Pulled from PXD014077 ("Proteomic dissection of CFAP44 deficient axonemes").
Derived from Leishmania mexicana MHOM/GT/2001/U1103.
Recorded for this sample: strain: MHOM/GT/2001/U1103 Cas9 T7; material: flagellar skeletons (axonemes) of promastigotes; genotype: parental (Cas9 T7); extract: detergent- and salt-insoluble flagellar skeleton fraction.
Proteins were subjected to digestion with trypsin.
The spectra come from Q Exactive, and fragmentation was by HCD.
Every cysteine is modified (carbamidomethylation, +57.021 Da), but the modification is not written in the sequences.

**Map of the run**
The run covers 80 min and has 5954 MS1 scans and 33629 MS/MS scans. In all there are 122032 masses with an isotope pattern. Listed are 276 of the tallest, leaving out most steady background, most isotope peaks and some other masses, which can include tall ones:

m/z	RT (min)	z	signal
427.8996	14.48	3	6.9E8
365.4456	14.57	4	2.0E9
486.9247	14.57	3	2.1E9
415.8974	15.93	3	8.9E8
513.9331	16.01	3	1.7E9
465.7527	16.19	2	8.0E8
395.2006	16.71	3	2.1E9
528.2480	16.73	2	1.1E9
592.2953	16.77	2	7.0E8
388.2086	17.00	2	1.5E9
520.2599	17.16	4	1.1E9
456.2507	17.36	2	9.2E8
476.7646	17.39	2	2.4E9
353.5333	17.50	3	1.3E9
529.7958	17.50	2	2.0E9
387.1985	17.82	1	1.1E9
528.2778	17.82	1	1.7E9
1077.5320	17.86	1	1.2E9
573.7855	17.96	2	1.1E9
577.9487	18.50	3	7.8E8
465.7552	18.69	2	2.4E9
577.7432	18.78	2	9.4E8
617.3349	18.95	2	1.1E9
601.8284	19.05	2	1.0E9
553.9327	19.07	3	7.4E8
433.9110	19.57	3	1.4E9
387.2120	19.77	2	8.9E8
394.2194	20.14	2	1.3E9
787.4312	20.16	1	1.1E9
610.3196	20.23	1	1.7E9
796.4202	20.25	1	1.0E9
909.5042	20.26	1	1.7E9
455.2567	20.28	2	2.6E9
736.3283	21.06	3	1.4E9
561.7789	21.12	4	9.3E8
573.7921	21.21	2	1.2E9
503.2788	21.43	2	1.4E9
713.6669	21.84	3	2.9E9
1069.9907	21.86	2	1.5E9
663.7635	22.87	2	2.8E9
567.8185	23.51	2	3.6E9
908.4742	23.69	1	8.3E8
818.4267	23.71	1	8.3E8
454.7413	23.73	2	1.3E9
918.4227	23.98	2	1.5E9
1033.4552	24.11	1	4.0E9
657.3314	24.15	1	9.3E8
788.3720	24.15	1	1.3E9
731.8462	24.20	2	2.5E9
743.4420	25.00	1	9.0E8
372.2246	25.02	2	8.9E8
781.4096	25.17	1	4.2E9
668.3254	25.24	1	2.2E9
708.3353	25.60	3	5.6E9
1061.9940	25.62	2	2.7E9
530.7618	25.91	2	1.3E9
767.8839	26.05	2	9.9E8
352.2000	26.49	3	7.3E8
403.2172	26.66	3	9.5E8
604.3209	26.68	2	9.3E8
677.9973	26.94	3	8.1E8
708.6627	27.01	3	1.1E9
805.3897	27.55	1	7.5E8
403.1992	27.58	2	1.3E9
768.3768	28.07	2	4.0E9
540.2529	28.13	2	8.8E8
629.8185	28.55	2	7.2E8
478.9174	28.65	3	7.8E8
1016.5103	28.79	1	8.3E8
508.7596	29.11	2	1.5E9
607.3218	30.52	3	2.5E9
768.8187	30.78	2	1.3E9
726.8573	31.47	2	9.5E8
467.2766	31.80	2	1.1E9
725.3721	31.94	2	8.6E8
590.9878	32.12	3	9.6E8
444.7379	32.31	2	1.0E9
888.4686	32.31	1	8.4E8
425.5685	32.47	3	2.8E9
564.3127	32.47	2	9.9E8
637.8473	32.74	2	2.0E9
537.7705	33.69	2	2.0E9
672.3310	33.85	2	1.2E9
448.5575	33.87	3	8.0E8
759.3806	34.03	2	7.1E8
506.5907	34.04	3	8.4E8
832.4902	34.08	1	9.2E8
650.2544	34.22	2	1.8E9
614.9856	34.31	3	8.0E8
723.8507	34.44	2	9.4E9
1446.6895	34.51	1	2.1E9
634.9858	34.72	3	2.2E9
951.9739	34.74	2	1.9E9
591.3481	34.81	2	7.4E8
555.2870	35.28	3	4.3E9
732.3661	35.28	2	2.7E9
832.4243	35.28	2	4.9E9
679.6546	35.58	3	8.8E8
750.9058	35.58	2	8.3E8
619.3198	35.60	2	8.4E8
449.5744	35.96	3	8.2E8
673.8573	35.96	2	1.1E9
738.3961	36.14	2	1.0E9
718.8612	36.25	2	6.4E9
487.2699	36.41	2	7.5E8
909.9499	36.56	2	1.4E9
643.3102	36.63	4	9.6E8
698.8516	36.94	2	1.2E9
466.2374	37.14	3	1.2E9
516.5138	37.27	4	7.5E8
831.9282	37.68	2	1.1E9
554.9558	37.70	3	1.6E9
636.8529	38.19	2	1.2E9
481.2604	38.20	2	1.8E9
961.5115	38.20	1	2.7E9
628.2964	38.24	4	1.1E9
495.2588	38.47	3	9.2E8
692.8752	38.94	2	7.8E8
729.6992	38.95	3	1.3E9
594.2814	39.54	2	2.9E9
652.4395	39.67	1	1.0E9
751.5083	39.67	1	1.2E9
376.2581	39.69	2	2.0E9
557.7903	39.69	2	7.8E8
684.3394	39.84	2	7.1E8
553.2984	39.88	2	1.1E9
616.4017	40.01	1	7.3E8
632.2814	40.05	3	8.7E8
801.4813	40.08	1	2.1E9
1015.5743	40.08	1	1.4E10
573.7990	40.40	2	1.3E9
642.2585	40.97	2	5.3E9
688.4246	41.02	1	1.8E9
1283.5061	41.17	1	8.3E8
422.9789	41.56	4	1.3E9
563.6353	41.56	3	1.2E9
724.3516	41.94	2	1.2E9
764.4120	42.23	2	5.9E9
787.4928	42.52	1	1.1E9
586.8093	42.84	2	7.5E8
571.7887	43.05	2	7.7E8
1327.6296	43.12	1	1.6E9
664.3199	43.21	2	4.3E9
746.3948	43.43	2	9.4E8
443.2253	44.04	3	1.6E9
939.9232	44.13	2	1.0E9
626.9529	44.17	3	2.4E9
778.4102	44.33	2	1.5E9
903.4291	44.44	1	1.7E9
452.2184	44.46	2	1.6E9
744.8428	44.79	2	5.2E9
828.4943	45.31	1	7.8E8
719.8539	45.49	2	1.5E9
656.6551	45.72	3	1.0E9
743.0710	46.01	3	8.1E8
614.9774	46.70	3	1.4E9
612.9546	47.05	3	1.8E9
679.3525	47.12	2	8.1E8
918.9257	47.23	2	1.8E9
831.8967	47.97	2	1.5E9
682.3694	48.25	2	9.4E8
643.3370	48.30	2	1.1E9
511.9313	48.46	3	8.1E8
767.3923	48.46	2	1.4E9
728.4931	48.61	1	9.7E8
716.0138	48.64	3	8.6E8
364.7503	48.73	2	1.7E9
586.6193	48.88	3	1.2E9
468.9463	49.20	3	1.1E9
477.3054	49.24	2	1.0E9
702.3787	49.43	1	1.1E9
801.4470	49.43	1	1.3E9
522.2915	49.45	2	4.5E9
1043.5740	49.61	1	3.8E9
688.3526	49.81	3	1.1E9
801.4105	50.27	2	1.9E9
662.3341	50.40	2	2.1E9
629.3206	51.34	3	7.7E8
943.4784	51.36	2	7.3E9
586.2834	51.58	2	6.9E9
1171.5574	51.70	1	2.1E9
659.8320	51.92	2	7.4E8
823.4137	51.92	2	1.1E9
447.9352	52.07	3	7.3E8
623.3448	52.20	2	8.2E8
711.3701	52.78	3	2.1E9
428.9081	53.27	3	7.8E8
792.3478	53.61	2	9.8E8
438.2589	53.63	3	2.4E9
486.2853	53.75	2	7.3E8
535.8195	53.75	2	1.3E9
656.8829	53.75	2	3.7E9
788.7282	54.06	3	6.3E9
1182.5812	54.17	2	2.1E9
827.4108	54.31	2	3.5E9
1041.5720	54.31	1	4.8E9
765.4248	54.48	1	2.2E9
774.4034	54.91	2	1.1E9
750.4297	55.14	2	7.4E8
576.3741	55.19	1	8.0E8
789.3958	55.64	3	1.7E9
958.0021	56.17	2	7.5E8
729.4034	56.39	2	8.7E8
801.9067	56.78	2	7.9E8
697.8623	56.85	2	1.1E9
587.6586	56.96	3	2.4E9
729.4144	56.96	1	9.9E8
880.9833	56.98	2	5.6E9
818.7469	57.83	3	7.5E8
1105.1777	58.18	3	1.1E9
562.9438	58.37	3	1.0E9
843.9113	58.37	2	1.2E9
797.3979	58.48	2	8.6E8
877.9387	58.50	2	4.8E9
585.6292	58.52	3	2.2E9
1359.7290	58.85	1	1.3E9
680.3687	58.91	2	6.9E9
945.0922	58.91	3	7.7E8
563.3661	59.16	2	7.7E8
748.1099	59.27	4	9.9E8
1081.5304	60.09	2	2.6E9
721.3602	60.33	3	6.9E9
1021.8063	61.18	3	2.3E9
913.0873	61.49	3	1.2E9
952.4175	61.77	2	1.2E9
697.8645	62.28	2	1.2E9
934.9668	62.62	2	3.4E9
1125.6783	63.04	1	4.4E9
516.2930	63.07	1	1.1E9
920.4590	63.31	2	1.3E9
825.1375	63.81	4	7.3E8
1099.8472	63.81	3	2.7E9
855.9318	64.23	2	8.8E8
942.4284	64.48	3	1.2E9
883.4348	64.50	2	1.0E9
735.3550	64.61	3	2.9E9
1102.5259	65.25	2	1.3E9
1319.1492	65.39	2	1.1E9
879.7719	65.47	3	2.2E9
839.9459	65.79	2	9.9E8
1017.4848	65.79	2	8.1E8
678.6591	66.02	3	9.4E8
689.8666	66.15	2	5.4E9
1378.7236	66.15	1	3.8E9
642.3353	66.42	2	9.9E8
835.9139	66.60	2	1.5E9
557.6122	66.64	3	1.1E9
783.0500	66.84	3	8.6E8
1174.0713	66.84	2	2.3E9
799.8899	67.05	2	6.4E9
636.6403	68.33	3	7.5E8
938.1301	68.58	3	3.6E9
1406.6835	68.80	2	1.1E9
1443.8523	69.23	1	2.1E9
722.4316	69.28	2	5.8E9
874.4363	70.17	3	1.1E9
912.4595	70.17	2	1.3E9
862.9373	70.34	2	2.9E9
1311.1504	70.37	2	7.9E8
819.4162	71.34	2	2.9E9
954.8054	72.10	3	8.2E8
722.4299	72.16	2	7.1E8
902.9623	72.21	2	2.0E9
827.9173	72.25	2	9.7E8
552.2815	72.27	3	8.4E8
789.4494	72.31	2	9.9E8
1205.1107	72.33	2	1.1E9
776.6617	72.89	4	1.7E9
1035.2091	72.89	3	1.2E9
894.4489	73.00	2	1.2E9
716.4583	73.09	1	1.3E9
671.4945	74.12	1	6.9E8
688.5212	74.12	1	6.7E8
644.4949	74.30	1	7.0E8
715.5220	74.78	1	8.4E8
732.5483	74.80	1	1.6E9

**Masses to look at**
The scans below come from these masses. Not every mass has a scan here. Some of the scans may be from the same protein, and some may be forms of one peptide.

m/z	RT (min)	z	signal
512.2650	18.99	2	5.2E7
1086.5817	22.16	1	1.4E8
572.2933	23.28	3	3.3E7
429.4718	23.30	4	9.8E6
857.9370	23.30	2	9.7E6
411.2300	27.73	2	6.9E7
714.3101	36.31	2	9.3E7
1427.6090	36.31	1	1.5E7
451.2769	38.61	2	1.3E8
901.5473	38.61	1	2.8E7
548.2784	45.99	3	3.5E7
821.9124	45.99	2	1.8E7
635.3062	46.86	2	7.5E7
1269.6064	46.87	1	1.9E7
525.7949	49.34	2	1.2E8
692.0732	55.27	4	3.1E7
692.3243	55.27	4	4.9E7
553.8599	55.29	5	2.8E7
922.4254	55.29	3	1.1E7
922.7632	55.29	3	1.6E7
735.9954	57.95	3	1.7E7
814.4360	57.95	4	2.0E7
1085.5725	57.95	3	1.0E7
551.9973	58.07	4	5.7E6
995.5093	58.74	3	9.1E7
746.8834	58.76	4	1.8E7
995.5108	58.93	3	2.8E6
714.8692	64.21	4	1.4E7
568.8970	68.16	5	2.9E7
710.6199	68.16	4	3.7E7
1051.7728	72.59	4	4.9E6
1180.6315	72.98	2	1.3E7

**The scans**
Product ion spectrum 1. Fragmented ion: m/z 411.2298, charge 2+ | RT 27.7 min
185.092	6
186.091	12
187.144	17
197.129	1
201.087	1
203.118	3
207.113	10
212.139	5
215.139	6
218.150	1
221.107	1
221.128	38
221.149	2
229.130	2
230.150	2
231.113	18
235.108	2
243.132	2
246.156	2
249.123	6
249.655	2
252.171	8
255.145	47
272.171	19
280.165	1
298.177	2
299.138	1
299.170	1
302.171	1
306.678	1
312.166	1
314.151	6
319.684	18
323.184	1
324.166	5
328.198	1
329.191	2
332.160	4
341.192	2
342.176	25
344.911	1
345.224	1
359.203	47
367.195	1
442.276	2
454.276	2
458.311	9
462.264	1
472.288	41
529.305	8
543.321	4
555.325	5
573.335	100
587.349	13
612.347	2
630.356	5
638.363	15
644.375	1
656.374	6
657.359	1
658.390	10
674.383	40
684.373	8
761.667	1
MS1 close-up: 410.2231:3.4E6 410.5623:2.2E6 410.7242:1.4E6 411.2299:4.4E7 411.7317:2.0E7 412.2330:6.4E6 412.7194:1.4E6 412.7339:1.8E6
Leading candidate: FTTISPR
Reliability: 0.99
Source protein: Leucine-rich repeat protein (LMXM_10_0180, E9AN24)
Fragment matches:
185.092	internal-SP
187.144	internal-TI-CO
197.129	internal-TI-H2O
215.139	internal-TI
221.128	a2
231.113	b2-H2O
249.123	b2
255.145	y2-NH3
272.171	y2
280.165	internal-ISP-H2O
298.177	internal-ISP
302.171	internal-TIS
332.160	b3-H2O
341.192	y3-H2O
342.176	y3-NH3
359.203	y3
454.276	y4-H2O
472.288	y4
555.325	y5-H2O
573.335	y5
656.374	y6-H2O
657.359	y6-NH3
674.383	y6
Likely also present: YAELVAR, 2+, precursor 411.23. Ions: b2 235.108, y2 246.156, y3 345.224, y4 458.311, y5 587.349, y6 658.390

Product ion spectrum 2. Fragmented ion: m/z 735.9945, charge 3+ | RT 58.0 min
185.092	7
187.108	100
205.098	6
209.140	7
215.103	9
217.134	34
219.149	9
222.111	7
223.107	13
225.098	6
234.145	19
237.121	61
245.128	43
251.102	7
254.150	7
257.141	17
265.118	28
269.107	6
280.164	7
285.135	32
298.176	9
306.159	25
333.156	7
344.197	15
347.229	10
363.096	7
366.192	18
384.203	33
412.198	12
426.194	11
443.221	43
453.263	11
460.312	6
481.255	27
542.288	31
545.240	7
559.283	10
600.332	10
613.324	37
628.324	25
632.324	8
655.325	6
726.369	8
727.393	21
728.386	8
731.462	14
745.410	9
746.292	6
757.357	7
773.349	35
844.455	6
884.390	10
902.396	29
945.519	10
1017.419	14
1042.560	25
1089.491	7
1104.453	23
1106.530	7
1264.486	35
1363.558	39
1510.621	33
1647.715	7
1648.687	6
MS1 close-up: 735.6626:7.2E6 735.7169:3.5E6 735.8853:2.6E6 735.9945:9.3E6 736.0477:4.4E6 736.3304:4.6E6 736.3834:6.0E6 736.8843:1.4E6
Leading candidate: DVPFVHFVCSDECAVHMR picked at isotope +1
Reliability: 0.99
Source protein: Leucine-rich repeat protein (LMXM_10_0180, E9AN24)
Fragment matches:
187.108	a2
215.103	b2
217.134	internal-PF-CO
222.111	y3^2+
245.128	internal-PF
257.141	internal-HF-CO
269.107	internal-HM
285.135	internal-HF
306.159	y2
344.197	internal-VPF
363.096	internal-CSD
384.203	internal-FVH
426.194	y3-NH3
443.221	y3
481.255	internal-PFVH
542.288	y4
613.324	y5
628.324	internal-PFVHF
727.393	internal-PFVHFV
773.349	y6
884.390	y7-H2O
902.396	y7
1017.419	y8
1104.453	y9
1264.486	y10
1363.558	y11
1510.621	y12

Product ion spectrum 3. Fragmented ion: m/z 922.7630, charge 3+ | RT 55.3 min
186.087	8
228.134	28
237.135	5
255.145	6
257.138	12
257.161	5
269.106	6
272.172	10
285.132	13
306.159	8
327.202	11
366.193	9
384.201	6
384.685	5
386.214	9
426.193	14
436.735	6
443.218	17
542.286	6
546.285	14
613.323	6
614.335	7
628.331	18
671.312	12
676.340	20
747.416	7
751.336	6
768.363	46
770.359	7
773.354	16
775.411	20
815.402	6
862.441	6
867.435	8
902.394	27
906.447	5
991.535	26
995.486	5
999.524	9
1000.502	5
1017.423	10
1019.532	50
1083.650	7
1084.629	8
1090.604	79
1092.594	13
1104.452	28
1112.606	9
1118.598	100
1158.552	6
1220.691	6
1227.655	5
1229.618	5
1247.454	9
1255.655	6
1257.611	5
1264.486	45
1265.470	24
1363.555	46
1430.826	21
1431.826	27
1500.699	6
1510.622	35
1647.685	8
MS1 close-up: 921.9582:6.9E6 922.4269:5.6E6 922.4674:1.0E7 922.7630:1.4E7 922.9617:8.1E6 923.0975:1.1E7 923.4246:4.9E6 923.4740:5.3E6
Leading candidate: IAGYRDVPFVHFVCSDECAVHMR picked at isotope +1
Reliability: 0.99
Source protein: Leucine-rich repeat protein (LMXM_10_0180, E9AN24)
Fragment matches:
237.135	internal-VH
257.138	internal-HF-CO
269.106	internal-HM
285.132	internal-HF
306.159	y2
384.201	internal-FVH
426.193	y3-NH3
436.735	b8^2+
443.218	y3
542.286	y4
613.323	y5
628.331	b11^2+
676.340	b6
747.416	a7
773.354	y6
775.411	b7
902.394	y7
991.535	a9
1017.423	y8
1019.532	b9
1090.604	a10
1104.452	y9
1118.598	b10
1227.655	a11
1247.454	y10-NH3
1255.655	b11
1264.486	y10
1363.555	y11
1510.622	y12
1647.685	y13

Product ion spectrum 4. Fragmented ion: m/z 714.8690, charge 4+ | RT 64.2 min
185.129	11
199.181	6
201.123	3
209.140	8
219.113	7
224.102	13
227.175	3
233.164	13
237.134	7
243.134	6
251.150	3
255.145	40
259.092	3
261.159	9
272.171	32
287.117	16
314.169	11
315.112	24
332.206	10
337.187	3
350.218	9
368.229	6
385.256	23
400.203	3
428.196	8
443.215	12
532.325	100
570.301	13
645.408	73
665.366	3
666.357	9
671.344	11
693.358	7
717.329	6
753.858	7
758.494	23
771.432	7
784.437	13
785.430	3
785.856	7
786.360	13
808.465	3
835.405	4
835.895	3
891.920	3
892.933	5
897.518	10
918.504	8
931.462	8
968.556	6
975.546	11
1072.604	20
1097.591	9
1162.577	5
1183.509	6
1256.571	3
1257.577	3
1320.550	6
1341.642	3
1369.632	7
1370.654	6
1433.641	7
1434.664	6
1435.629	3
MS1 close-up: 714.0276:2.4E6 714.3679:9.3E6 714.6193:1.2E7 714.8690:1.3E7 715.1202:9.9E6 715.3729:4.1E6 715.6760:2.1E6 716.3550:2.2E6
Leading candidate: ALEELHM[Oxidation]DNNHLHVLPGCLLFLPR picked at isotope +2
Reliability: 0.99
Source protein: Leucine-rich repeat protein (LMXM_10_0180, E9AN24)
Fragment matches:
185.129	b2
199.181	internal-LL-CO
209.140	internal-HV-CO
227.175	internal-LL
233.164	internal-LF-CO
237.134	internal-HV
243.134	internal-LE
251.150	internal-LH
255.145	y2-NH3
259.092	internal-EE
261.159	internal-LF
272.171	y2
314.169	b3
315.112	internal-PGC
350.218	internal-LHV
368.229	y3-NH3
385.256	y3
428.196	internal-LPGC
443.215	b4
532.325	y4
645.408	y5
665.366	a6
693.358	b6
717.329	b12^2+
758.494	y6
785.856	b13^2+
786.360	b13^2+ isotope
931.462	b16-H2O^2+
975.546	y8
1072.604	y9
1183.509	b10
1256.571	b11-CH4SO
1257.577	b11-CH4SO isotope
1433.641	b12

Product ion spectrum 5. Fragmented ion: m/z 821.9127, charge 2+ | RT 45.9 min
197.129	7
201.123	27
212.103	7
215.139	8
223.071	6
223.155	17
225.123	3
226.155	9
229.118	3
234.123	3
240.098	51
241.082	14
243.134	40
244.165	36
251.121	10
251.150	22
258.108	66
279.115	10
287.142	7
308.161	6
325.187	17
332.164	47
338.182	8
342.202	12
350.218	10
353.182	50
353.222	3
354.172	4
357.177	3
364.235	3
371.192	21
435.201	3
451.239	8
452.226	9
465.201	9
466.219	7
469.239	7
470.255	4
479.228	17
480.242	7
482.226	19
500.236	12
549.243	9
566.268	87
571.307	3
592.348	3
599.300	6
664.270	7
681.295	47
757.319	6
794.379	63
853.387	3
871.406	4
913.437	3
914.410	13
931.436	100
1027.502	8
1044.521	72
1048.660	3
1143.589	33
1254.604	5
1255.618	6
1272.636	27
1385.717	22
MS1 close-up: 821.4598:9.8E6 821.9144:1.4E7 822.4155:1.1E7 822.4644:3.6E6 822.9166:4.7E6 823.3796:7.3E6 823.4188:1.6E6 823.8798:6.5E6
Leading candidate: EQLEVLHIDNNYR
Reliability: 0.99
Source protein: Leucine-rich repeat protein (LMXM_10_0180, E9AN24)
Fragment matches:
201.123	internal-EV-CO
215.139	internal-LE-CO
223.155	internal-LH-CO
225.123	internal-LE-H2O
229.118	internal-EV
240.098	b2-H2O
241.082	b2-NH3
243.134	internal-LE
251.150	internal-LH
258.108	b2
338.182	y2
342.202	internal-LEV
350.218	internal-VLH
353.182	b3-H2O
364.235	internal-LHI
371.192	b3
435.201	y3-NH3
452.226	y3
466.219	y7^2+
482.226	b4-H2O
500.236	b4
549.243	y4-NH3
566.268	y4
571.307	a5
599.300	b5
664.270	y5-NH3
681.295	y5
794.379	y6
914.410	y7-NH3
931.436	y7
1027.502	y8-NH3
1044.521	y8
1143.589	y9
1272.636	y10
1385.717	y11

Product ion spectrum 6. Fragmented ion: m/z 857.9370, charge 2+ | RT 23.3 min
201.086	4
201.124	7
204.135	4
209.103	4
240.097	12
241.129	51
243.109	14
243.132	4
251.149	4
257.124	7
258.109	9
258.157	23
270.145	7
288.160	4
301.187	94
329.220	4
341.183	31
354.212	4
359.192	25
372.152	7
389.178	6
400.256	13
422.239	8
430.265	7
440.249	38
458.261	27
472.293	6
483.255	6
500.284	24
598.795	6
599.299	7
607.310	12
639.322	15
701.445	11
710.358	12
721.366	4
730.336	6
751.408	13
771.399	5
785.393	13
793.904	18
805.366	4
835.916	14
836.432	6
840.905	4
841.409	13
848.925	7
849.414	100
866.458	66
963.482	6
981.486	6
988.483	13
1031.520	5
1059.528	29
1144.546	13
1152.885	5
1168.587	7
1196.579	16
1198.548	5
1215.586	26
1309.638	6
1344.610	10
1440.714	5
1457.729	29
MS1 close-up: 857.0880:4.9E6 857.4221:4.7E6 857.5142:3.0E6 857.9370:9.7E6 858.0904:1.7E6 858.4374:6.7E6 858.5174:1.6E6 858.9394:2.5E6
Leading candidate: TRLEAYDRAHLNQQ
Reliability: 0.99
Source protein: Leucine-rich repeat protein (LMXM_10_0180, E9AN24)
Fragment matches:
201.086	internal-EA
209.103	internal-AH
241.129	b2-NH3
243.109	internal-NQ
243.132	internal-LE
251.149	internal-HL
257.124	y2-H2O
258.109	y2-NH3
258.157	b2
354.212	b3-NH3
372.152	y3-NH3
389.178	y3
483.255	b4-NH3
500.284	b4
598.795	b10-NH3^2+
599.299	y10-H2O^2+
607.310	b10^2+
639.322	y5
710.358	y6
848.925	p-H2O^2+
849.414	b7
866.458	y7
963.482	y8-H2O
981.486	y8
988.483	b8-NH3
1059.528	b9-NH3
1144.546	y9
1196.579	b10-NH3
1198.548	y10-NH3
1215.586	y10
1344.610	y11
1440.714	b12
1457.729	y12

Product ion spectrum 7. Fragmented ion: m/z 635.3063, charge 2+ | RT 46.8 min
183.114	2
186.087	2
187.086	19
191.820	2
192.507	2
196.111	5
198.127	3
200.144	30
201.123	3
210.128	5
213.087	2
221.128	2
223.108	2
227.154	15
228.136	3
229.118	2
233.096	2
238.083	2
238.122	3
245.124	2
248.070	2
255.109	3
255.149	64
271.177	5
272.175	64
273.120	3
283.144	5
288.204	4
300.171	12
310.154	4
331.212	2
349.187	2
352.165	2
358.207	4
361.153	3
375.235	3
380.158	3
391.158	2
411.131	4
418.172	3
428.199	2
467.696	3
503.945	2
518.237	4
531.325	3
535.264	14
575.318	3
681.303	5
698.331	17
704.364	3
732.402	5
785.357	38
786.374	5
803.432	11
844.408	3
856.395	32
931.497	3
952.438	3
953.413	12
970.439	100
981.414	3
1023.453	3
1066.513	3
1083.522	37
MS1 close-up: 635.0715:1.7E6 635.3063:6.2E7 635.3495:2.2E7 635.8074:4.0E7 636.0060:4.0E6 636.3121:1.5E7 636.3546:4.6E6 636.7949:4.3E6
Leading candidate: WLNASYCSLR
Reliability: 0.99
Source protein: Leucine-rich repeat protein (LMXM_10_0180, E9AN24)
Fragment matches:
183.114	internal-SL-H2O
186.087	internal-NA
201.123	internal-SL
228.136	internal-LN
248.070	internal-CS
255.109	internal-NAS-H2O
271.177	y2-NH3
272.175	a2
273.120	internal-NAS
288.204	y2
300.171	b2
358.207	y3-NH3
361.153	internal-CSL
375.235	y3
411.131	internal-SYC
518.237	y4-NH3
535.264	y4
681.303	y5-NH3
698.331	y5
785.357	y6
856.395	y7
952.438	y8-H2O
953.413	y8-NH3
970.439	y8
1083.522	y9

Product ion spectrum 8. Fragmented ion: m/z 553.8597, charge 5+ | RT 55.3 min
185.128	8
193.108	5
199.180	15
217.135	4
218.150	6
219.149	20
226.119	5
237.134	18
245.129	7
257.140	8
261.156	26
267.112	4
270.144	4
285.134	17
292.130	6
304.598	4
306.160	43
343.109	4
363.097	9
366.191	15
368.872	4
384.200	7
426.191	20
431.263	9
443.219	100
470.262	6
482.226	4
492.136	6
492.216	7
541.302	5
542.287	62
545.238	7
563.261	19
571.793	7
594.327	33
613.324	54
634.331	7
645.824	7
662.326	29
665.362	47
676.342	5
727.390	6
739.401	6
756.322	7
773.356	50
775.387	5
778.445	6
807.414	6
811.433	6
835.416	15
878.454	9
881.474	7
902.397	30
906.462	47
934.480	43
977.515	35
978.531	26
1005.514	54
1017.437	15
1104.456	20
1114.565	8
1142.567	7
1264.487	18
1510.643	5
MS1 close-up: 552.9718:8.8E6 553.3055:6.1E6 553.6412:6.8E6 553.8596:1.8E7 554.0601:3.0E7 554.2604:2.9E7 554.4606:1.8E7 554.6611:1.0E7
Leading candidate: IAGYRDVPFVHFVCSDECAVHMR
Reliability: 0.99
Source protein: Leucine-rich repeat protein (LMXM_10_0180, E9AN24)
Fragment matches:
185.128	b2
292.130	internal-AGY
306.160	y2
363.097	internal-CSD
384.200	internal-FVH
426.191	y3-NH3
443.219	y3
492.136	internal-CSDE
542.287	y4
613.324	y5
676.342	b6
727.390	internal-PFVHFV
756.322	y6-NH3
773.356	y6
902.397	y7
1104.456	y9
1264.487	y10
Likely also present: IINEPTAAAIAYGLNK, 3+, precursor 553.64. Ions: y2 261.156, y4 431.263, b4 470.262, y5 594.327, y6 665.362, b7 739.401, y7 778.445, b9 881.474

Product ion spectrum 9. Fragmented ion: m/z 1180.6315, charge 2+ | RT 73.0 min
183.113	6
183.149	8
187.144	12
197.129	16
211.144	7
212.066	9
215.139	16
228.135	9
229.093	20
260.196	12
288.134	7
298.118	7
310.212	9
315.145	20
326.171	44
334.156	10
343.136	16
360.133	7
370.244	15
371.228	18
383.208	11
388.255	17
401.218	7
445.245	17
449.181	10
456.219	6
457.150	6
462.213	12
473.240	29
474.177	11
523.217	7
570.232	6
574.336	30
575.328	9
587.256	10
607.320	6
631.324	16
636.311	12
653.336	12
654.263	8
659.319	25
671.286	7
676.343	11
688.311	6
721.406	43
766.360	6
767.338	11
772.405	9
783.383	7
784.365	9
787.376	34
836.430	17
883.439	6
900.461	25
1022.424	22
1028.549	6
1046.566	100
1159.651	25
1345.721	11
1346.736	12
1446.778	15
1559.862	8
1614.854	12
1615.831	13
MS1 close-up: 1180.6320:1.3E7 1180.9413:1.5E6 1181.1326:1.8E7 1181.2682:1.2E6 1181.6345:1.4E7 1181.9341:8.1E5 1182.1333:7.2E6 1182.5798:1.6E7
Leading candidate: LTLNNNMLTWLPLDFWQLK
Reliability: 0.99
Source protein: Leucine-rich repeat protein (LMXM_10_0180, E9AN24)
Fragment matches:
183.149	internal-LP-CO
187.144	a2
197.129	b2-H2O
211.144	internal-LP
215.139	b2
228.135	internal-LN
229.093	internal-NN
260.196	y2
288.134	internal-TW
310.212	b3-H2O
315.145	internal-WQ
326.171	internal-PLD
334.156	internal-FW
343.136	internal-NNN
360.133	internal-NNM
370.244	y3-H2O
371.228	y3-NH3
383.208	internal-LTW-H2O
388.255	y3
401.218	internal-LTW
449.181	internal-DFW
456.219	internal-LNNN
462.213	internal-FWQ
473.240	internal-PLDF
474.177	internal-NNNM
574.336	y4
659.319	internal-PLDFW
721.406	y5
783.383	b7-H2O
784.365	b7-NH3
787.376	internal-PLDFWQ
836.430	y6
1028.549	y8-H2O
1046.566	y8
1159.651	y9
1345.721	y10
1346.736	y10 isotope
1446.778	y11
1559.862	y12

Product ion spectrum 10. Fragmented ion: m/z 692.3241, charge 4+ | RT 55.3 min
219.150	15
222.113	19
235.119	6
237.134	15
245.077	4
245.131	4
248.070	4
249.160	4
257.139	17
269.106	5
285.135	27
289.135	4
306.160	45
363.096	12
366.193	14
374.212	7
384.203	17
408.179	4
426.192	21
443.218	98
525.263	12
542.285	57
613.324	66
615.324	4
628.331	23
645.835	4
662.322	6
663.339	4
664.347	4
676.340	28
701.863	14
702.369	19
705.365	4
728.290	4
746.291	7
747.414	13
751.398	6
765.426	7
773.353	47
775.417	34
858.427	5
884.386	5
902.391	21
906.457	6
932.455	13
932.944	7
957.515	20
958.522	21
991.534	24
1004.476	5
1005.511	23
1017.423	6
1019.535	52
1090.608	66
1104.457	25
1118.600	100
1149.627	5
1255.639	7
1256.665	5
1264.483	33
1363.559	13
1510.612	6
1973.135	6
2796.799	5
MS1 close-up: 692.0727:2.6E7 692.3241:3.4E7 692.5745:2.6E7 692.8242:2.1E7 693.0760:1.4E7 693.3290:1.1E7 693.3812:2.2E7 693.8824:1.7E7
Leading candidate: IAGYRDVPFVHFVCSDECAVHMR picked at isotope +1
Reliability: 0.99
Source protein: Leucine-rich repeat protein (LMXM_10_0180, E9AN24)
Fragment matches:
222.113	y3^2+
237.134	internal-VH
245.077	internal-DE
245.131	internal-PF
248.070	internal-CS
257.139	internal-HF-CO
269.106	internal-HM
285.135	internal-HF
289.135	y2-NH3
306.160	y2
363.096	internal-CSD
384.203	internal-FVH
426.192	y3-NH3
443.218	y3
525.263	y4-NH3
542.285	y4
613.324	y5
628.331	b11^2+
676.340	b6
701.863	b12^2+
702.369	b12^2+ isotope
747.414	a7
751.398	b13^2+
773.353	y6
775.417	b7
884.386	y7-H2O
902.391	y7
932.455	b16^2+
991.534	a9
1017.423	y8
1019.535	b9
1090.608	a10
1104.457	y9
1118.600	b10
1255.639	b11
1264.483	y10
1363.559	y11
1510.612	y12

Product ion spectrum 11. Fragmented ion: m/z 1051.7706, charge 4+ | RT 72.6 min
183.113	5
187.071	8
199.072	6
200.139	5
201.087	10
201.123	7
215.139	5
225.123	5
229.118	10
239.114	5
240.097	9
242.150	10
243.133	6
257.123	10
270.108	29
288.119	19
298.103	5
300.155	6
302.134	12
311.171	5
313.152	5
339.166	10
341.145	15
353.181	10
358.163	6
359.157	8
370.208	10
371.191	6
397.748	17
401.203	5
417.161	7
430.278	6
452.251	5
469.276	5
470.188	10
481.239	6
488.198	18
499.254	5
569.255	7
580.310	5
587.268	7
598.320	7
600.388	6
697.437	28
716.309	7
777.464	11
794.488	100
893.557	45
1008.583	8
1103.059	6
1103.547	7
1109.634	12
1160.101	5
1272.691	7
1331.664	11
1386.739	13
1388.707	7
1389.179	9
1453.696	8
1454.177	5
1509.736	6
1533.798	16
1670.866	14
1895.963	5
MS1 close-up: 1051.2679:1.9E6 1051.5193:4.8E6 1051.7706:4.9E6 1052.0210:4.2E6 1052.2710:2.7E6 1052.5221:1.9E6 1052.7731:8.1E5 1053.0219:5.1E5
Leading candidate: ADTAEVELQQVLEDGANTLYFSHHFNYTDVPPGIAALR picked at isotope +2
Reliability: 0.55
Runners-up: ADTAEVELQQVLEDGAN[Deamidated]TLYFSHHFNYTDVPPGIAALR picked at isotope +1 (prob. 0.40)
Deamidation and a 13C precursor both add about 1 Da.
Source protein: Leucine-rich repeat protein (LMXM_10_0180, E9AN24)
Fragment matches (first sequence):
187.071	b2
201.087	internal-AE
201.123	internal-EV-CO
215.139	internal-TL
225.123	internal-EL-H2O
229.118	internal-EV
242.150	internal-LQ
243.133	internal-EL
257.123	internal-QQ
270.108	b3-H2O
288.119	b3
300.155	internal-AEV
302.134	internal-TAE
341.145	b4-H2O
353.181	internal-ELQ-H2O
358.163	internal-EVE
359.157	b4
370.208	internal-LQQ
371.191	internal-ELQ
397.748	y8^2+
401.203	internal-TAEV
417.161	internal-DTAE
430.278	y4
469.276	internal-LQQV
470.188	b5-H2O
488.198	b5
499.254	internal-ELQQ
569.255	b6-H2O
587.268	b6
600.388	y6
697.437	y7
716.309	b7
777.464	y8-NH3
794.488	y8
893.557	y9
1008.583	y10
1109.634	y11
1272.691	y12
1386.739	y13
1509.736	y27^2+
1533.798	y14
1670.866	y15

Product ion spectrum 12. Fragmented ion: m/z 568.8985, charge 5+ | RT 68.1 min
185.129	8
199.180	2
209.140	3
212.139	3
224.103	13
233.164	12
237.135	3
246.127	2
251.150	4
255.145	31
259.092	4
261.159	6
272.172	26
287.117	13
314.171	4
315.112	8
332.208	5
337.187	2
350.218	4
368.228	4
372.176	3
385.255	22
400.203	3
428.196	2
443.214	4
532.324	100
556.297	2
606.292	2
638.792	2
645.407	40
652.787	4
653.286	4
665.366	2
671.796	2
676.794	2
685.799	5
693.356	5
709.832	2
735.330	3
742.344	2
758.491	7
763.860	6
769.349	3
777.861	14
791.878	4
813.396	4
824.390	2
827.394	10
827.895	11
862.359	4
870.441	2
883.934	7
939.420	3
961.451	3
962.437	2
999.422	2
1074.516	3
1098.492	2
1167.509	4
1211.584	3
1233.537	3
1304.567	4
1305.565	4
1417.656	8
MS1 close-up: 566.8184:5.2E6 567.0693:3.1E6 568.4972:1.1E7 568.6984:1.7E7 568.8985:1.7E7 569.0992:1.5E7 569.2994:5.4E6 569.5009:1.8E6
Leading candidate: ALEELHMDNNHLHVLPGCLLFLPR picked at isotope +2
Reliability: 0.99
Source protein: Leucine-rich repeat protein (LMXM_10_0180, E9AN24)
Fragment matches:
185.129	b2
209.140	internal-HV-CO
233.164	internal-LF-CO
237.135	internal-HV
251.150	internal-LH
255.145	y2-NH3
259.092	internal-EE
261.159	internal-LF
272.172	y2
314.171	b3
315.112	internal-PGC
350.218	internal-LHV
368.228	y3-NH3
372.176	internal-LEE
385.255	y3
428.196	internal-LPGC
443.214	b4
532.324	y4
556.297	b5
645.407	y5
652.787	b11^2+
653.286	b11^2+ isotope
665.366	a6
693.356	b6
758.491	y6
769.349	b13-NH3^2+
777.861	b13^2+
824.390	b7
827.394	b14^2+
827.895	b14^2+ isotope
883.934	b15^2+
939.420	b8
1167.509	b10
1304.567	b11
1305.565	b11 isotope
1417.656	b12

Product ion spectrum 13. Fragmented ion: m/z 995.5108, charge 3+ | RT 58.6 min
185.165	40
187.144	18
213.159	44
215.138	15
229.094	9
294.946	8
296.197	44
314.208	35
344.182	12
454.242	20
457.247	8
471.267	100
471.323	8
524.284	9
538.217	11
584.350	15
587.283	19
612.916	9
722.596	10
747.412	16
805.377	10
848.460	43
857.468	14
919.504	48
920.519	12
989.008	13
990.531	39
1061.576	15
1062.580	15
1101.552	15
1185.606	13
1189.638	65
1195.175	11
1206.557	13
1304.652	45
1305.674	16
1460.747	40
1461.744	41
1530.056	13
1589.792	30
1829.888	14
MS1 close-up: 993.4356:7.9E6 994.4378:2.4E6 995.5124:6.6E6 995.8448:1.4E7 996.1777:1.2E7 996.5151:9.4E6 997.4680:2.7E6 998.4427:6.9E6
Leading candidate: VLTLENNPLYTHEGVDGAAAATYIPAQR
Reliability: 0.90
Source protein: Leucine-rich repeat protein (LMXM_10_0180, E9AN24)
Fragment matches:
185.165	a2
187.144	internal-LT-CO
213.159	b2
215.138	internal-LT
229.094	internal-NN
296.197	b3-H2O
314.208	b3
344.182	internal-TLE
454.242	y4-NH3
471.267	y4
584.350	y5
747.412	y6
848.460	y7
919.504	y8
990.531	y9
1061.576	y10
1062.580	y10 isotope
1189.638	y12
1304.652	y13
1460.747	y15
1461.744	y15 isotope
1589.792	y16

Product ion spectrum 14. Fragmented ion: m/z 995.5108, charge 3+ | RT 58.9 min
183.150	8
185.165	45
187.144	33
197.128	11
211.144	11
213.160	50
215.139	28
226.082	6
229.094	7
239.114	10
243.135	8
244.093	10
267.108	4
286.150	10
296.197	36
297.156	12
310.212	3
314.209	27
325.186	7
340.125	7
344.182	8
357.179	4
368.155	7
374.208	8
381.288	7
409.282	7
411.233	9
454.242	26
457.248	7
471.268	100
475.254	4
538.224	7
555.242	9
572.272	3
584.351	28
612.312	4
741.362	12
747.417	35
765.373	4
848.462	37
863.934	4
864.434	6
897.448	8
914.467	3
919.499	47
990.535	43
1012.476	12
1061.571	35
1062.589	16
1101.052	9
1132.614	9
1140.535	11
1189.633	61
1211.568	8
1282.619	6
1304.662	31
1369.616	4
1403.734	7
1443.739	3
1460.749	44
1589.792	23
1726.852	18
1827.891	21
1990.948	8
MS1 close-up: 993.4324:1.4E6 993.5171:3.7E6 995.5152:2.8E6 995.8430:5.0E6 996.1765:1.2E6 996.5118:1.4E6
The same precursor as scan 13 and at about the same time. Recurring here: scan 13's y7, y8, y9, y10, y12, y13, y15 and y16.
Leading candidate: VLTLENNPLYTHEGVDGAAAATYIPAQR
Reliability: 0.99
Source protein: Leucine-rich repeat protein (LMXM_10_0180, E9AN24)
Fragment matches:
183.150	internal-PL-CO
185.165	a2
187.144	internal-LT-CO
197.128	internal-LT-H2O
211.144	internal-PL
213.160	b2
215.139	internal-LT
226.082	internal-EN-H2O
229.094	internal-NN
239.114	internal-TH
243.135	internal-LE
244.093	internal-EN
267.108	internal-HE
286.150	y2-NH3
296.197	b3-H2O
297.156	internal-PAQ
314.209	b3
325.186	internal-NPL
344.182	internal-TLE
357.179	internal-LEN
368.155	internal-THE
374.208	internal-PLY
409.282	b4-H2O
454.242	y4-NH3
471.268	y4
475.254	internal-PLYT
584.351	y5
612.312	internal-PLYTH
747.417	y6
848.462	y7
863.934	y17^2+
864.434	b8-NH3
919.499	y8
990.535	y9
1061.571	y10
1101.052	y21^2+
1132.614	y11
1189.633	y12
1304.662	y13
1403.734	y14
1443.739	y15-NH3
1460.749	y15
1589.792	y16
1726.852	y17
1827.891	y18
1990.948	y19

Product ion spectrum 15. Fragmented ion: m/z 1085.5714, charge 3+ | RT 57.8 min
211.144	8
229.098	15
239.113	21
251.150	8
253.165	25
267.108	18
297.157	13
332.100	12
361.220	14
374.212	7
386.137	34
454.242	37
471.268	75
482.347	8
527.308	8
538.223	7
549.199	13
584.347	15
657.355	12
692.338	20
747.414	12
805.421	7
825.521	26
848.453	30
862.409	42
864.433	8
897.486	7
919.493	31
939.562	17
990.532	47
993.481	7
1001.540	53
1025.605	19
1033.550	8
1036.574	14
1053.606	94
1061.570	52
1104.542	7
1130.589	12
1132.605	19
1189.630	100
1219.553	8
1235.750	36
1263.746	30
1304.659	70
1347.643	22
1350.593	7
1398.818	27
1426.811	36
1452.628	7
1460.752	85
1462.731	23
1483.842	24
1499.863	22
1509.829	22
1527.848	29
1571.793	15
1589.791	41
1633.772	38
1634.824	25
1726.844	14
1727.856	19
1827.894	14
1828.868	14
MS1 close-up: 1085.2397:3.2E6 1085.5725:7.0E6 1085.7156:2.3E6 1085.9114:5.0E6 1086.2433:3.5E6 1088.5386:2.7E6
Leading candidate: LRVLTLENNPLYTHEGVDGAAAATYIPAQR picked at isotope +1
Reliability: 0.99
Source protein: Leucine-rich repeat protein (LMXM_10_0180, E9AN24)
Fragment matches:
211.144	internal-PL
239.113	internal-TH
253.165	b2-NH3
267.108	internal-HE
297.157	internal-PAQ
374.212	y3
454.242	y4-NH3
471.268	y4
482.347	b4
527.308	b9^2+
584.347	y5
747.414	y6
825.521	b7
848.453	y7
897.486	b15^2+
919.493	y8
939.562	b8
990.532	y9
1025.605	a9
1036.574	b9-NH3
1053.606	b9
1061.570	y10
1132.605	y11
1189.630	y12
1235.750	a11
1263.746	b11
1304.659	y13
1398.818	a12
1426.811	b12
1460.752	y15
1499.863	a13
1509.829	b13-H2O
1527.848	b13
1571.793	y16-H2O
1589.791	y16
1726.844	y17
1727.856	y17 isotope
1827.894	y18

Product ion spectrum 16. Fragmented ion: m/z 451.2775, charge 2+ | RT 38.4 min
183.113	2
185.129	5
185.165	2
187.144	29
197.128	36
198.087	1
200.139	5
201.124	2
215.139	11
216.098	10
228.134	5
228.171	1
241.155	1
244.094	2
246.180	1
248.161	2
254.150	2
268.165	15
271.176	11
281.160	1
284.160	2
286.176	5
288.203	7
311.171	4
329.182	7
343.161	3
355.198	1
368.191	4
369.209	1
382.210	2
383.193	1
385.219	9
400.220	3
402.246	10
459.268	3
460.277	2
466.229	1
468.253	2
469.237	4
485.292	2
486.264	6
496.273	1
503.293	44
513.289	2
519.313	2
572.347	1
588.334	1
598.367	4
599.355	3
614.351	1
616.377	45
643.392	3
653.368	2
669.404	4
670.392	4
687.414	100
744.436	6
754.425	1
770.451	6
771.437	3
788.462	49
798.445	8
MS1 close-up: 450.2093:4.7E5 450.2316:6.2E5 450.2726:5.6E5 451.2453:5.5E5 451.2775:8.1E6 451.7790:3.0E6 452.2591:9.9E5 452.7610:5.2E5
Leading candidate: LTALTNLR
Reliability: 0.99
Source protein: Leucine-rich repeat protein (LMXM_10_0180, E9AN24)
Fragment matches:
185.129	internal-AL
187.144	a2
197.128	b2-H2O
198.087	internal-TN-H2O
200.139	internal-NL-CO
215.139	b2
216.098	internal-TN
228.134	internal-NL
268.165	b3-H2O
271.176	y2-NH3
286.176	b3
288.203	y2
311.171	internal-LTN-H2O
329.182	internal-LTN
385.219	y3-NH3
400.220	internal-ALTN
402.246	y3
486.264	y4-NH3
503.293	y4
598.367	y5-H2O
599.355	y5-NH3
614.351	b6
616.377	y5
669.404	y6-H2O
670.392	y6-NH3
687.414	y6
770.451	y7-H2O
771.437	y7-NH3
788.462	y7

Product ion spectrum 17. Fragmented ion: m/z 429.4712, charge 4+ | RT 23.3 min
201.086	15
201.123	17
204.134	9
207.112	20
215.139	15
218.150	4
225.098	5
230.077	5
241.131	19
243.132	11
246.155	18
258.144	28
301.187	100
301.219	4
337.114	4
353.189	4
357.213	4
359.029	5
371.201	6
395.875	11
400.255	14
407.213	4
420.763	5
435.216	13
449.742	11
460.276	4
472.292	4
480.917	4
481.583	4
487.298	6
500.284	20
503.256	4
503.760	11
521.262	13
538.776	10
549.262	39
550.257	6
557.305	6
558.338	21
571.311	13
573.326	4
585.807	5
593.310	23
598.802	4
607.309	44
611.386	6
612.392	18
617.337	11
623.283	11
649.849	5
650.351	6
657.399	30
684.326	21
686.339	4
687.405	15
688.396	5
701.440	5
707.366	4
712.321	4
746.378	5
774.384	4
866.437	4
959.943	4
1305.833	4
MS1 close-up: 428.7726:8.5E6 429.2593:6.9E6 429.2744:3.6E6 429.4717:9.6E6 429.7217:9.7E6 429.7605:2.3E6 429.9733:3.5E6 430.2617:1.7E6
Leading candidate: TRLEAYDRAHLNQQ
Reliability: 0.90
Source protein: Leucine-rich repeat protein (LMXM_10_0180, E9AN24)
Fragment matches:
241.131	b2-NH3
480.917	b12^3+
500.284	b4
503.256	b8^2+
538.776	b9^2+
571.311	b5
598.802	b10-NH3^2+
607.309	b10^2+

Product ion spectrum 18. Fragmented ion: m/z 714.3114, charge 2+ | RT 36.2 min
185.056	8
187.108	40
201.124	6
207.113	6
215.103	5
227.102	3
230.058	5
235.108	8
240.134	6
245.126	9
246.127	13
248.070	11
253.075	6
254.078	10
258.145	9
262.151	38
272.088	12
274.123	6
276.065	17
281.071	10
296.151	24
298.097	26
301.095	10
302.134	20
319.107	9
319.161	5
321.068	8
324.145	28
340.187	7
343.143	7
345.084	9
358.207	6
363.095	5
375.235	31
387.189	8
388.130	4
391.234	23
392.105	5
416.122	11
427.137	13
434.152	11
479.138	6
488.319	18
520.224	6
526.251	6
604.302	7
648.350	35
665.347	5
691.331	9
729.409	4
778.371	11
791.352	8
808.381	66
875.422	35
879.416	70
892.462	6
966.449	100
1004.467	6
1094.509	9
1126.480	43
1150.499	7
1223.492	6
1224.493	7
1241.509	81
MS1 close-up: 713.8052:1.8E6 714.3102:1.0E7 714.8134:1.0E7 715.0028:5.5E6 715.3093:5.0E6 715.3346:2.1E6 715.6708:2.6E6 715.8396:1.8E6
Leading candidate: SVDCSACCILSR
Reliability: 0.99
Source protein: Leucine-rich repeat protein (LMXM_10_0180, E9AN24)
Fragment matches:
187.108	b2
201.124	internal-LS
215.103	internal-VD
230.058	internal-CS-H2O
245.126	y2-NH3
246.127	internal-CI-CO
248.070	internal-CS
262.151	y2
274.123	internal-CI
276.065	internal-DC
301.095	internal-CSA-H2O
302.134	b3
319.107	internal-CSA
321.068	internal-CC
345.084	internal-DCS-H2O
358.207	y3-NH3
363.095	internal-DCS
375.235	y3
392.105	internal-ACC
434.152	internal-CCI
479.138	internal-CSAC
488.319	y4
648.350	y5
791.352	y6-NH3
808.381	y6
879.416	y7
966.449	y8
1126.480	y9
1223.492	y10-H2O
1224.493	y10-H2O isotope
1241.509	y10

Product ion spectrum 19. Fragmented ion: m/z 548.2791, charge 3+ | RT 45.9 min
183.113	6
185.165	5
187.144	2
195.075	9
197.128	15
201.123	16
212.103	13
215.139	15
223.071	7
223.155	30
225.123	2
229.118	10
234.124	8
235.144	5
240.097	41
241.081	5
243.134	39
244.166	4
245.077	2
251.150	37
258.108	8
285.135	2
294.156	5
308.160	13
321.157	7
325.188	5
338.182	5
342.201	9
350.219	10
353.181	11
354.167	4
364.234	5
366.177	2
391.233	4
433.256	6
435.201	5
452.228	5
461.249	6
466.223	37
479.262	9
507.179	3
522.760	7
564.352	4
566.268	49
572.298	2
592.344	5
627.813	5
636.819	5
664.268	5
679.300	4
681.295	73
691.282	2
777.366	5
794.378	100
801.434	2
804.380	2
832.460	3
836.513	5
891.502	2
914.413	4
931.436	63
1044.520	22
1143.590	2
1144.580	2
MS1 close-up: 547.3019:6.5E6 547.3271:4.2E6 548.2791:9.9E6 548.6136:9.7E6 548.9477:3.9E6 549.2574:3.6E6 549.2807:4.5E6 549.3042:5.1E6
The same neutral mass as scan 5, at another charge and at about the same time. Recurring here: that scan's y3, y4, y5, y6, y7, y7^2+, y8 and y9.
Leading candidate: EQLEVLHIDNNYR
Reliability: 0.99
Source protein: Leucine-rich repeat protein (LMXM_10_0180, E9AN24)
Fragment matches:
201.123	internal-EV-CO
215.139	internal-LE-CO
223.155	internal-LH-CO
225.123	internal-LE-H2O
229.118	internal-EV
240.097	b2-H2O
241.081	b2-NH3
243.134	internal-LE
251.150	internal-LH
258.108	b2
321.157	y2-NH3
338.182	y2
342.201	internal-LEV
350.219	internal-VLH
353.181	b3-H2O
354.167	b3-NH3
364.234	internal-LHI
366.177	internal-HID
435.201	y3-NH3
452.228	y3
466.223	y7^2+
479.262	internal-EVLH
522.760	y8^2+
566.268	y4
572.298	y9^2+
627.813	y10-H2O^2+
636.819	y10^2+
664.268	y5-NH3
681.295	y5
794.378	y6
914.413	y7-NH3
931.436	y7
1044.520	y8
1143.590	y9

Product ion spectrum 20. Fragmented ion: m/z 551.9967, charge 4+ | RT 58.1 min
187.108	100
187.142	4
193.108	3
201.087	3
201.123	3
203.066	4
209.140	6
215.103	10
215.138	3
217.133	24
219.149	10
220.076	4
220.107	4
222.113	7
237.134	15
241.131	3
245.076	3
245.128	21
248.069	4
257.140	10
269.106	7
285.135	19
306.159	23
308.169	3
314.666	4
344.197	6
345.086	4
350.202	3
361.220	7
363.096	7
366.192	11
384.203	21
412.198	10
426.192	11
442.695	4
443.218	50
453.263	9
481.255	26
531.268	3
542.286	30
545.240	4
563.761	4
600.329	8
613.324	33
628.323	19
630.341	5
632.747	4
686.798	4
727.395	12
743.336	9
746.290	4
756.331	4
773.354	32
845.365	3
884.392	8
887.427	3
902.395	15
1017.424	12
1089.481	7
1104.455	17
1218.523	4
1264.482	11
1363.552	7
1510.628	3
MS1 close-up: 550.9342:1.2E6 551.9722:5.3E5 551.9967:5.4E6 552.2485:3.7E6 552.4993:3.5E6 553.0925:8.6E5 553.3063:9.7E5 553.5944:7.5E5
Compared with scan 8, this peptide measures about 560.30 Da lighter. Shared peaks include scan 8's y2, y3, y4, y5, y6, y7, y9 and y10.
Leading candidate: DVPFVHFVCSDECAVHMR
Reliability: 0.99
Source protein: Leucine-rich repeat protein (LMXM_10_0180, E9AN24)
Fragment matches:
187.108	a2
203.066	internal-SD
209.140	internal-VH-CO
215.103	b2
217.133	internal-PF-CO
220.076	internal-CS-CO
222.113	y3^2+
237.134	internal-VH
245.076	internal-DE
245.128	internal-PF
248.069	internal-CS
257.140	internal-HF-CO
269.106	internal-HM
285.135	internal-HF
306.159	y2
308.169	internal-AVH
344.197	internal-VPF
345.086	internal-CSD-H2O
363.096	internal-CSD
384.203	internal-FVH
426.192	y3-NH3
442.695	y7-H2O^2+
443.218	y3
481.255	internal-PFVH
531.268	internal-FVHF
542.286	y4
613.324	y5
628.323	internal-PFVHF
632.747	y10^2+
727.395	internal-PFVHFV
756.331	y6-NH3
773.354	y6
884.392	y7-H2O
902.395	y7
1017.424	y8
1104.455	y9
1264.482	y10
1363.552	y11
1510.628	y12

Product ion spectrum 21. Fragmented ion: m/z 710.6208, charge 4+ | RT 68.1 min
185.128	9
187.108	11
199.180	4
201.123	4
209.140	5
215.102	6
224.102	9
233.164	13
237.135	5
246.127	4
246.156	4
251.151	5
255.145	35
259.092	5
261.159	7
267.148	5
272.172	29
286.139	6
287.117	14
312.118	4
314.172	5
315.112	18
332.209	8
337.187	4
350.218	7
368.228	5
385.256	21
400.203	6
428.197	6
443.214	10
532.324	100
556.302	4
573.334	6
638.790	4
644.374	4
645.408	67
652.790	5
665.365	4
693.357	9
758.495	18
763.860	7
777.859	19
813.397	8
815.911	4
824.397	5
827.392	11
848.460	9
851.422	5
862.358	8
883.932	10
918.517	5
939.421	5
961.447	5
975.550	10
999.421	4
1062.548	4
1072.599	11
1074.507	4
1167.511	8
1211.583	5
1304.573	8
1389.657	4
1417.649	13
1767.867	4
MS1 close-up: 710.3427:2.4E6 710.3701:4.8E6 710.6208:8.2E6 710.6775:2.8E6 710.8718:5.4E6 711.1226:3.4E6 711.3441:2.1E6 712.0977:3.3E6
Leading candidate: ALEELHMDNNHLHVLPGCLLFLPR picked at isotope +1
Reliability: 0.99
Source protein: Leucine-rich repeat protein (LMXM_10_0180, E9AN24)
Fragment matches:
185.128	b2
209.140	internal-HV-CO
233.164	internal-LF-CO
237.135	internal-HV
251.151	internal-LH
255.145	y2-NH3
259.092	internal-EE
261.159	internal-LF
272.172	y2
314.172	b3
315.112	internal-PGC
350.218	internal-LHV
368.228	y3-NH3
385.256	y3
428.197	internal-LPGC
443.214	b4
532.324	y4
556.302	b5
645.408	y5
652.790	b11^2+
665.365	a6
693.357	b6
758.495	y6
777.859	b13^2+
824.397	b7
827.392	b14^2+
883.932	b15^2+
918.517	y7
939.421	b8
975.550	y8
1072.599	y9
1167.511	b10
1304.573	b11
1389.657	a12
1417.649	b12

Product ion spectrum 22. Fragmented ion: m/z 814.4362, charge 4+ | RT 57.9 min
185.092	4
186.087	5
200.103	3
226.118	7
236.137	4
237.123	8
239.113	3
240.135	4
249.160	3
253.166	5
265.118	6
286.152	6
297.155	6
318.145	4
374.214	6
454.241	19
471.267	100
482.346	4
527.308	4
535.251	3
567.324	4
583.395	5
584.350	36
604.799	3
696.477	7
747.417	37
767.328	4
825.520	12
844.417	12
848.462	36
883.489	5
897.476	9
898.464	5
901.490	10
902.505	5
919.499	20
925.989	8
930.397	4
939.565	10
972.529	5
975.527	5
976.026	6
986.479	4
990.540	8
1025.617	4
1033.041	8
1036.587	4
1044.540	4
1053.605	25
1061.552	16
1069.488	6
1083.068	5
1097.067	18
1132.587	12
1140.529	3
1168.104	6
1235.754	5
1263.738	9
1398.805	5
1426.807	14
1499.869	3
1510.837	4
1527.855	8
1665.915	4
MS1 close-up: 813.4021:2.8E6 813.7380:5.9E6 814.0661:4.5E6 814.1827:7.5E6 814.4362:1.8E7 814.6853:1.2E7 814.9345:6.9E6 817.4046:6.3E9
Leading candidate: LRVLTLENNPLYTHEGVDGAAAATYIPAQR picked at isotope +1
Reliability: 0.99
Source protein: Leucine-rich repeat protein (LMXM_10_0180, E9AN24)
Fragment matches:
200.103	internal-AQ
236.137	y4^2+
237.123	internal-YT-CO
239.113	internal-TH
253.166	b2-NH3
265.118	internal-YT
286.152	y2-NH3
297.155	internal-PAQ
374.214	y3
454.241	y4-NH3
471.267	y4
482.346	b4
527.308	b9^2+
567.324	y5-NH3
583.395	b5
584.350	y5
696.477	b6
747.417	y6
825.520	b7
848.462	y7
897.476	b15^2+
901.490	y8-H2O
919.499	y8
925.989	b16^2+
939.565	b8
972.529	y9-H2O
975.527	b17^2+
976.026	b17^2+ isotope
990.540	y9
1025.617	a9
1033.041	b18^2+
1036.587	b9-NH3
1044.540	y10-NH3
1053.605	b9
1061.552	b19^2+
1097.067	b20^2+
1132.587	b21^2+
1168.104	b22^2+
1235.754	a11
1263.738	b11
1398.805	a12
1426.807	b12
1510.837	b13-NH3
1527.855	b13

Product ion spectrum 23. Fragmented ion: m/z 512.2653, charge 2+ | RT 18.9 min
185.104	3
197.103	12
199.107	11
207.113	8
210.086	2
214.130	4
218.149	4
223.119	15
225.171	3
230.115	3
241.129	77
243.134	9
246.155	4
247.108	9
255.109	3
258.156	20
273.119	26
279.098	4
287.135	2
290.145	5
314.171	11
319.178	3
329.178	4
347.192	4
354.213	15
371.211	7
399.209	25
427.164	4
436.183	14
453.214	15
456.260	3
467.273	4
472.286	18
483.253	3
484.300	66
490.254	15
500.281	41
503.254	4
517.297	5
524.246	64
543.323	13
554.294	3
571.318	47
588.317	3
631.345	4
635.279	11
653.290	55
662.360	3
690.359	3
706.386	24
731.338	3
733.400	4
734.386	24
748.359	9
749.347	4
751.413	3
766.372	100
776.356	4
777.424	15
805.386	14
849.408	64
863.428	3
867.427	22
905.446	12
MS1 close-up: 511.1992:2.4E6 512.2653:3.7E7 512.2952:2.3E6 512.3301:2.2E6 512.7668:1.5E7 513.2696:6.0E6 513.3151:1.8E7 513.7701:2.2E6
Against scan 6, this peptide measures about 691.34 Da lighter. The peaks in common include scan 6's b2, b4 and b7. Shifted by that mass: scan 6's y8 to 290.145 (y2 here), y9 to 453.214 (y3 here), y10 to 524.246 (y4 here), y12 to 766.372 (y6 here).
Leading candidate: TRLEAYDR
Reliability: 0.99
Source protein: Leucine-rich repeat protein (LMXM_10_0180, E9AN24)
Fragment matches:
241.129	b2-NH3
243.134	internal-LE
258.156	b2
273.119	y2-NH3
279.098	internal-YD
290.145	y2
314.171	internal-LEA
354.213	b3-NH3
436.183	y3-NH3
453.214	y3
472.286	a4
483.253	b4-NH3
500.281	b4
503.254	p-H2O^2+
524.246	y4
543.323	a5
554.294	b5-NH3
571.318	b5
635.279	y5-H2O
653.290	y5
706.386	a6
734.386	b6
748.359	y6-H2O
749.347	y6-NH3
766.372	y6
849.408	b7
905.446	y7-NH3

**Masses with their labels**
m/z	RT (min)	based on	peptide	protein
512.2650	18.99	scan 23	TRLEAYDR	Leucine-rich repeat protein (E9AN24)
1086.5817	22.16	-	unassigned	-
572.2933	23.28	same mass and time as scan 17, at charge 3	TRLEAYDRAHLNQQ	Leucine-rich repeat protein (E9AN24)
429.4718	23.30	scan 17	TRLEAYDRAHLNQQ	Leucine-rich repeat protein (E9AN24)
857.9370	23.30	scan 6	TRLEAYDRAHLNQQ	Leucine-rich repeat protein (E9AN24)
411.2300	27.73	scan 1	FTTISPR	Leucine-rich repeat protein (E9AN24)
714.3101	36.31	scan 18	SVDCSACCILSR	Leucine-rich repeat protein (E9AN24)
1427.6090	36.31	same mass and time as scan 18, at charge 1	SVDCSACCILSR	Leucine-rich repeat protein (E9AN24)
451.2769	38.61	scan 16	LTALTNLR	Leucine-rich repeat protein (E9AN24)
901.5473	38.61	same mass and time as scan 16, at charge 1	LTALTNLR	Leucine-rich repeat protein (E9AN24)
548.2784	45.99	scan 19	EQLEVLHIDNNYR	Leucine-rich repeat protein (E9AN24)
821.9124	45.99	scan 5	EQLEVLHIDNNYR	Leucine-rich repeat protein (E9AN24)
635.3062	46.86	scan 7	WLNASYCSLR	Leucine-rich repeat protein (E9AN24)
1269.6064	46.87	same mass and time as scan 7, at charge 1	WLNASYCSLR	Leucine-rich repeat protein (E9AN24)
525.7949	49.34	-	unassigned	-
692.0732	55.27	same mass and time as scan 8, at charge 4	IAGYRDVPFVHFVCSDECAVHMR	Leucine-rich repeat protein (E9AN24)
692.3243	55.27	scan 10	IAGYRDVPFVHFVCSDECAVHMR picked at isotope +1	Leucine-rich repeat protein (E9AN24)
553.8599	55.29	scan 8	IAGYRDVPFVHFVCSDECAVHMR	Leucine-rich repeat protein (E9AN24)
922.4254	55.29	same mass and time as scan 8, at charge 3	IAGYRDVPFVHFVCSDECAVHMR	Leucine-rich repeat protein (E9AN24)
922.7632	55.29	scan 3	IAGYRDVPFVHFVCSDECAVHMR picked at isotope +1	Leucine-rich repeat protein (E9AN24)
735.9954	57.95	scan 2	DVPFVHFVCSDECAVHMR picked at isotope +1	Leucine-rich repeat protein (E9AN24)
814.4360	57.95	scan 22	LRVLTLENNPLYTHEGVDGAAAATYIPAQR picked at isotope +1	Leucine-rich repeat protein (E9AN24)
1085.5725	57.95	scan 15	LRVLTLENNPLYTHEGVDGAAAATYIPAQR picked at isotope +1	Leucine-rich repeat protein (E9AN24)
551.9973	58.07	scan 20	DVPFVHFVCSDECAVHMR	Leucine-rich repeat protein (E9AN24)
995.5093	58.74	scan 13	VLTLENNPLYTHEGVDGAAAATYIPAQR	Leucine-rich repeat protein (E9AN24)
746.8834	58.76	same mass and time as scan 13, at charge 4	VLTLENNPLYTHEGVDGAAAATYIPAQR	Leucine-rich repeat protein (E9AN24)
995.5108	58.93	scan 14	VLTLENNPLYTHEGVDGAAAATYIPAQR	Leucine-rich repeat protein (E9AN24)
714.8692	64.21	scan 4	ALEELHM[Oxidation]DNNHLHVLPGCLLFLPR picked at isotope +2	Leucine-rich repeat protein (E9AN24)
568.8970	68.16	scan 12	ALEELHMDNNHLHVLPGCLLFLPR picked at isotope +2	Leucine-rich repeat protein (E9AN24)
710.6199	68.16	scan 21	ALEELHMDNNHLHVLPGCLLFLPR picked at isotope +1	Leucine-rich repeat protein (E9AN24)
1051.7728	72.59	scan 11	ADTAEVELQQVLEDGANTLYFSHHFNYTDVPPGIAALR picked at isotope +2 (uncertain)	Leucine-rich repeat protein (E9AN24)
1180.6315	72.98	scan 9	LTLNNNMLTWLPLDFWQLK	Leucine-rich repeat protein (E9AN24)

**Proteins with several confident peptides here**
- Scans 1, 2, 3, 4, 5, 6, 7, 8, 9, 10, 11, 12, 13, 14, 15, 16, 17, 18, 19, 20, 21, 22 and 23: 14 peptides of Leucine-rich repeat protein (LMXM_10_0180, E9AN24). These scans cover residues 17-92, 107-191 and 202-238 of its 238 residues.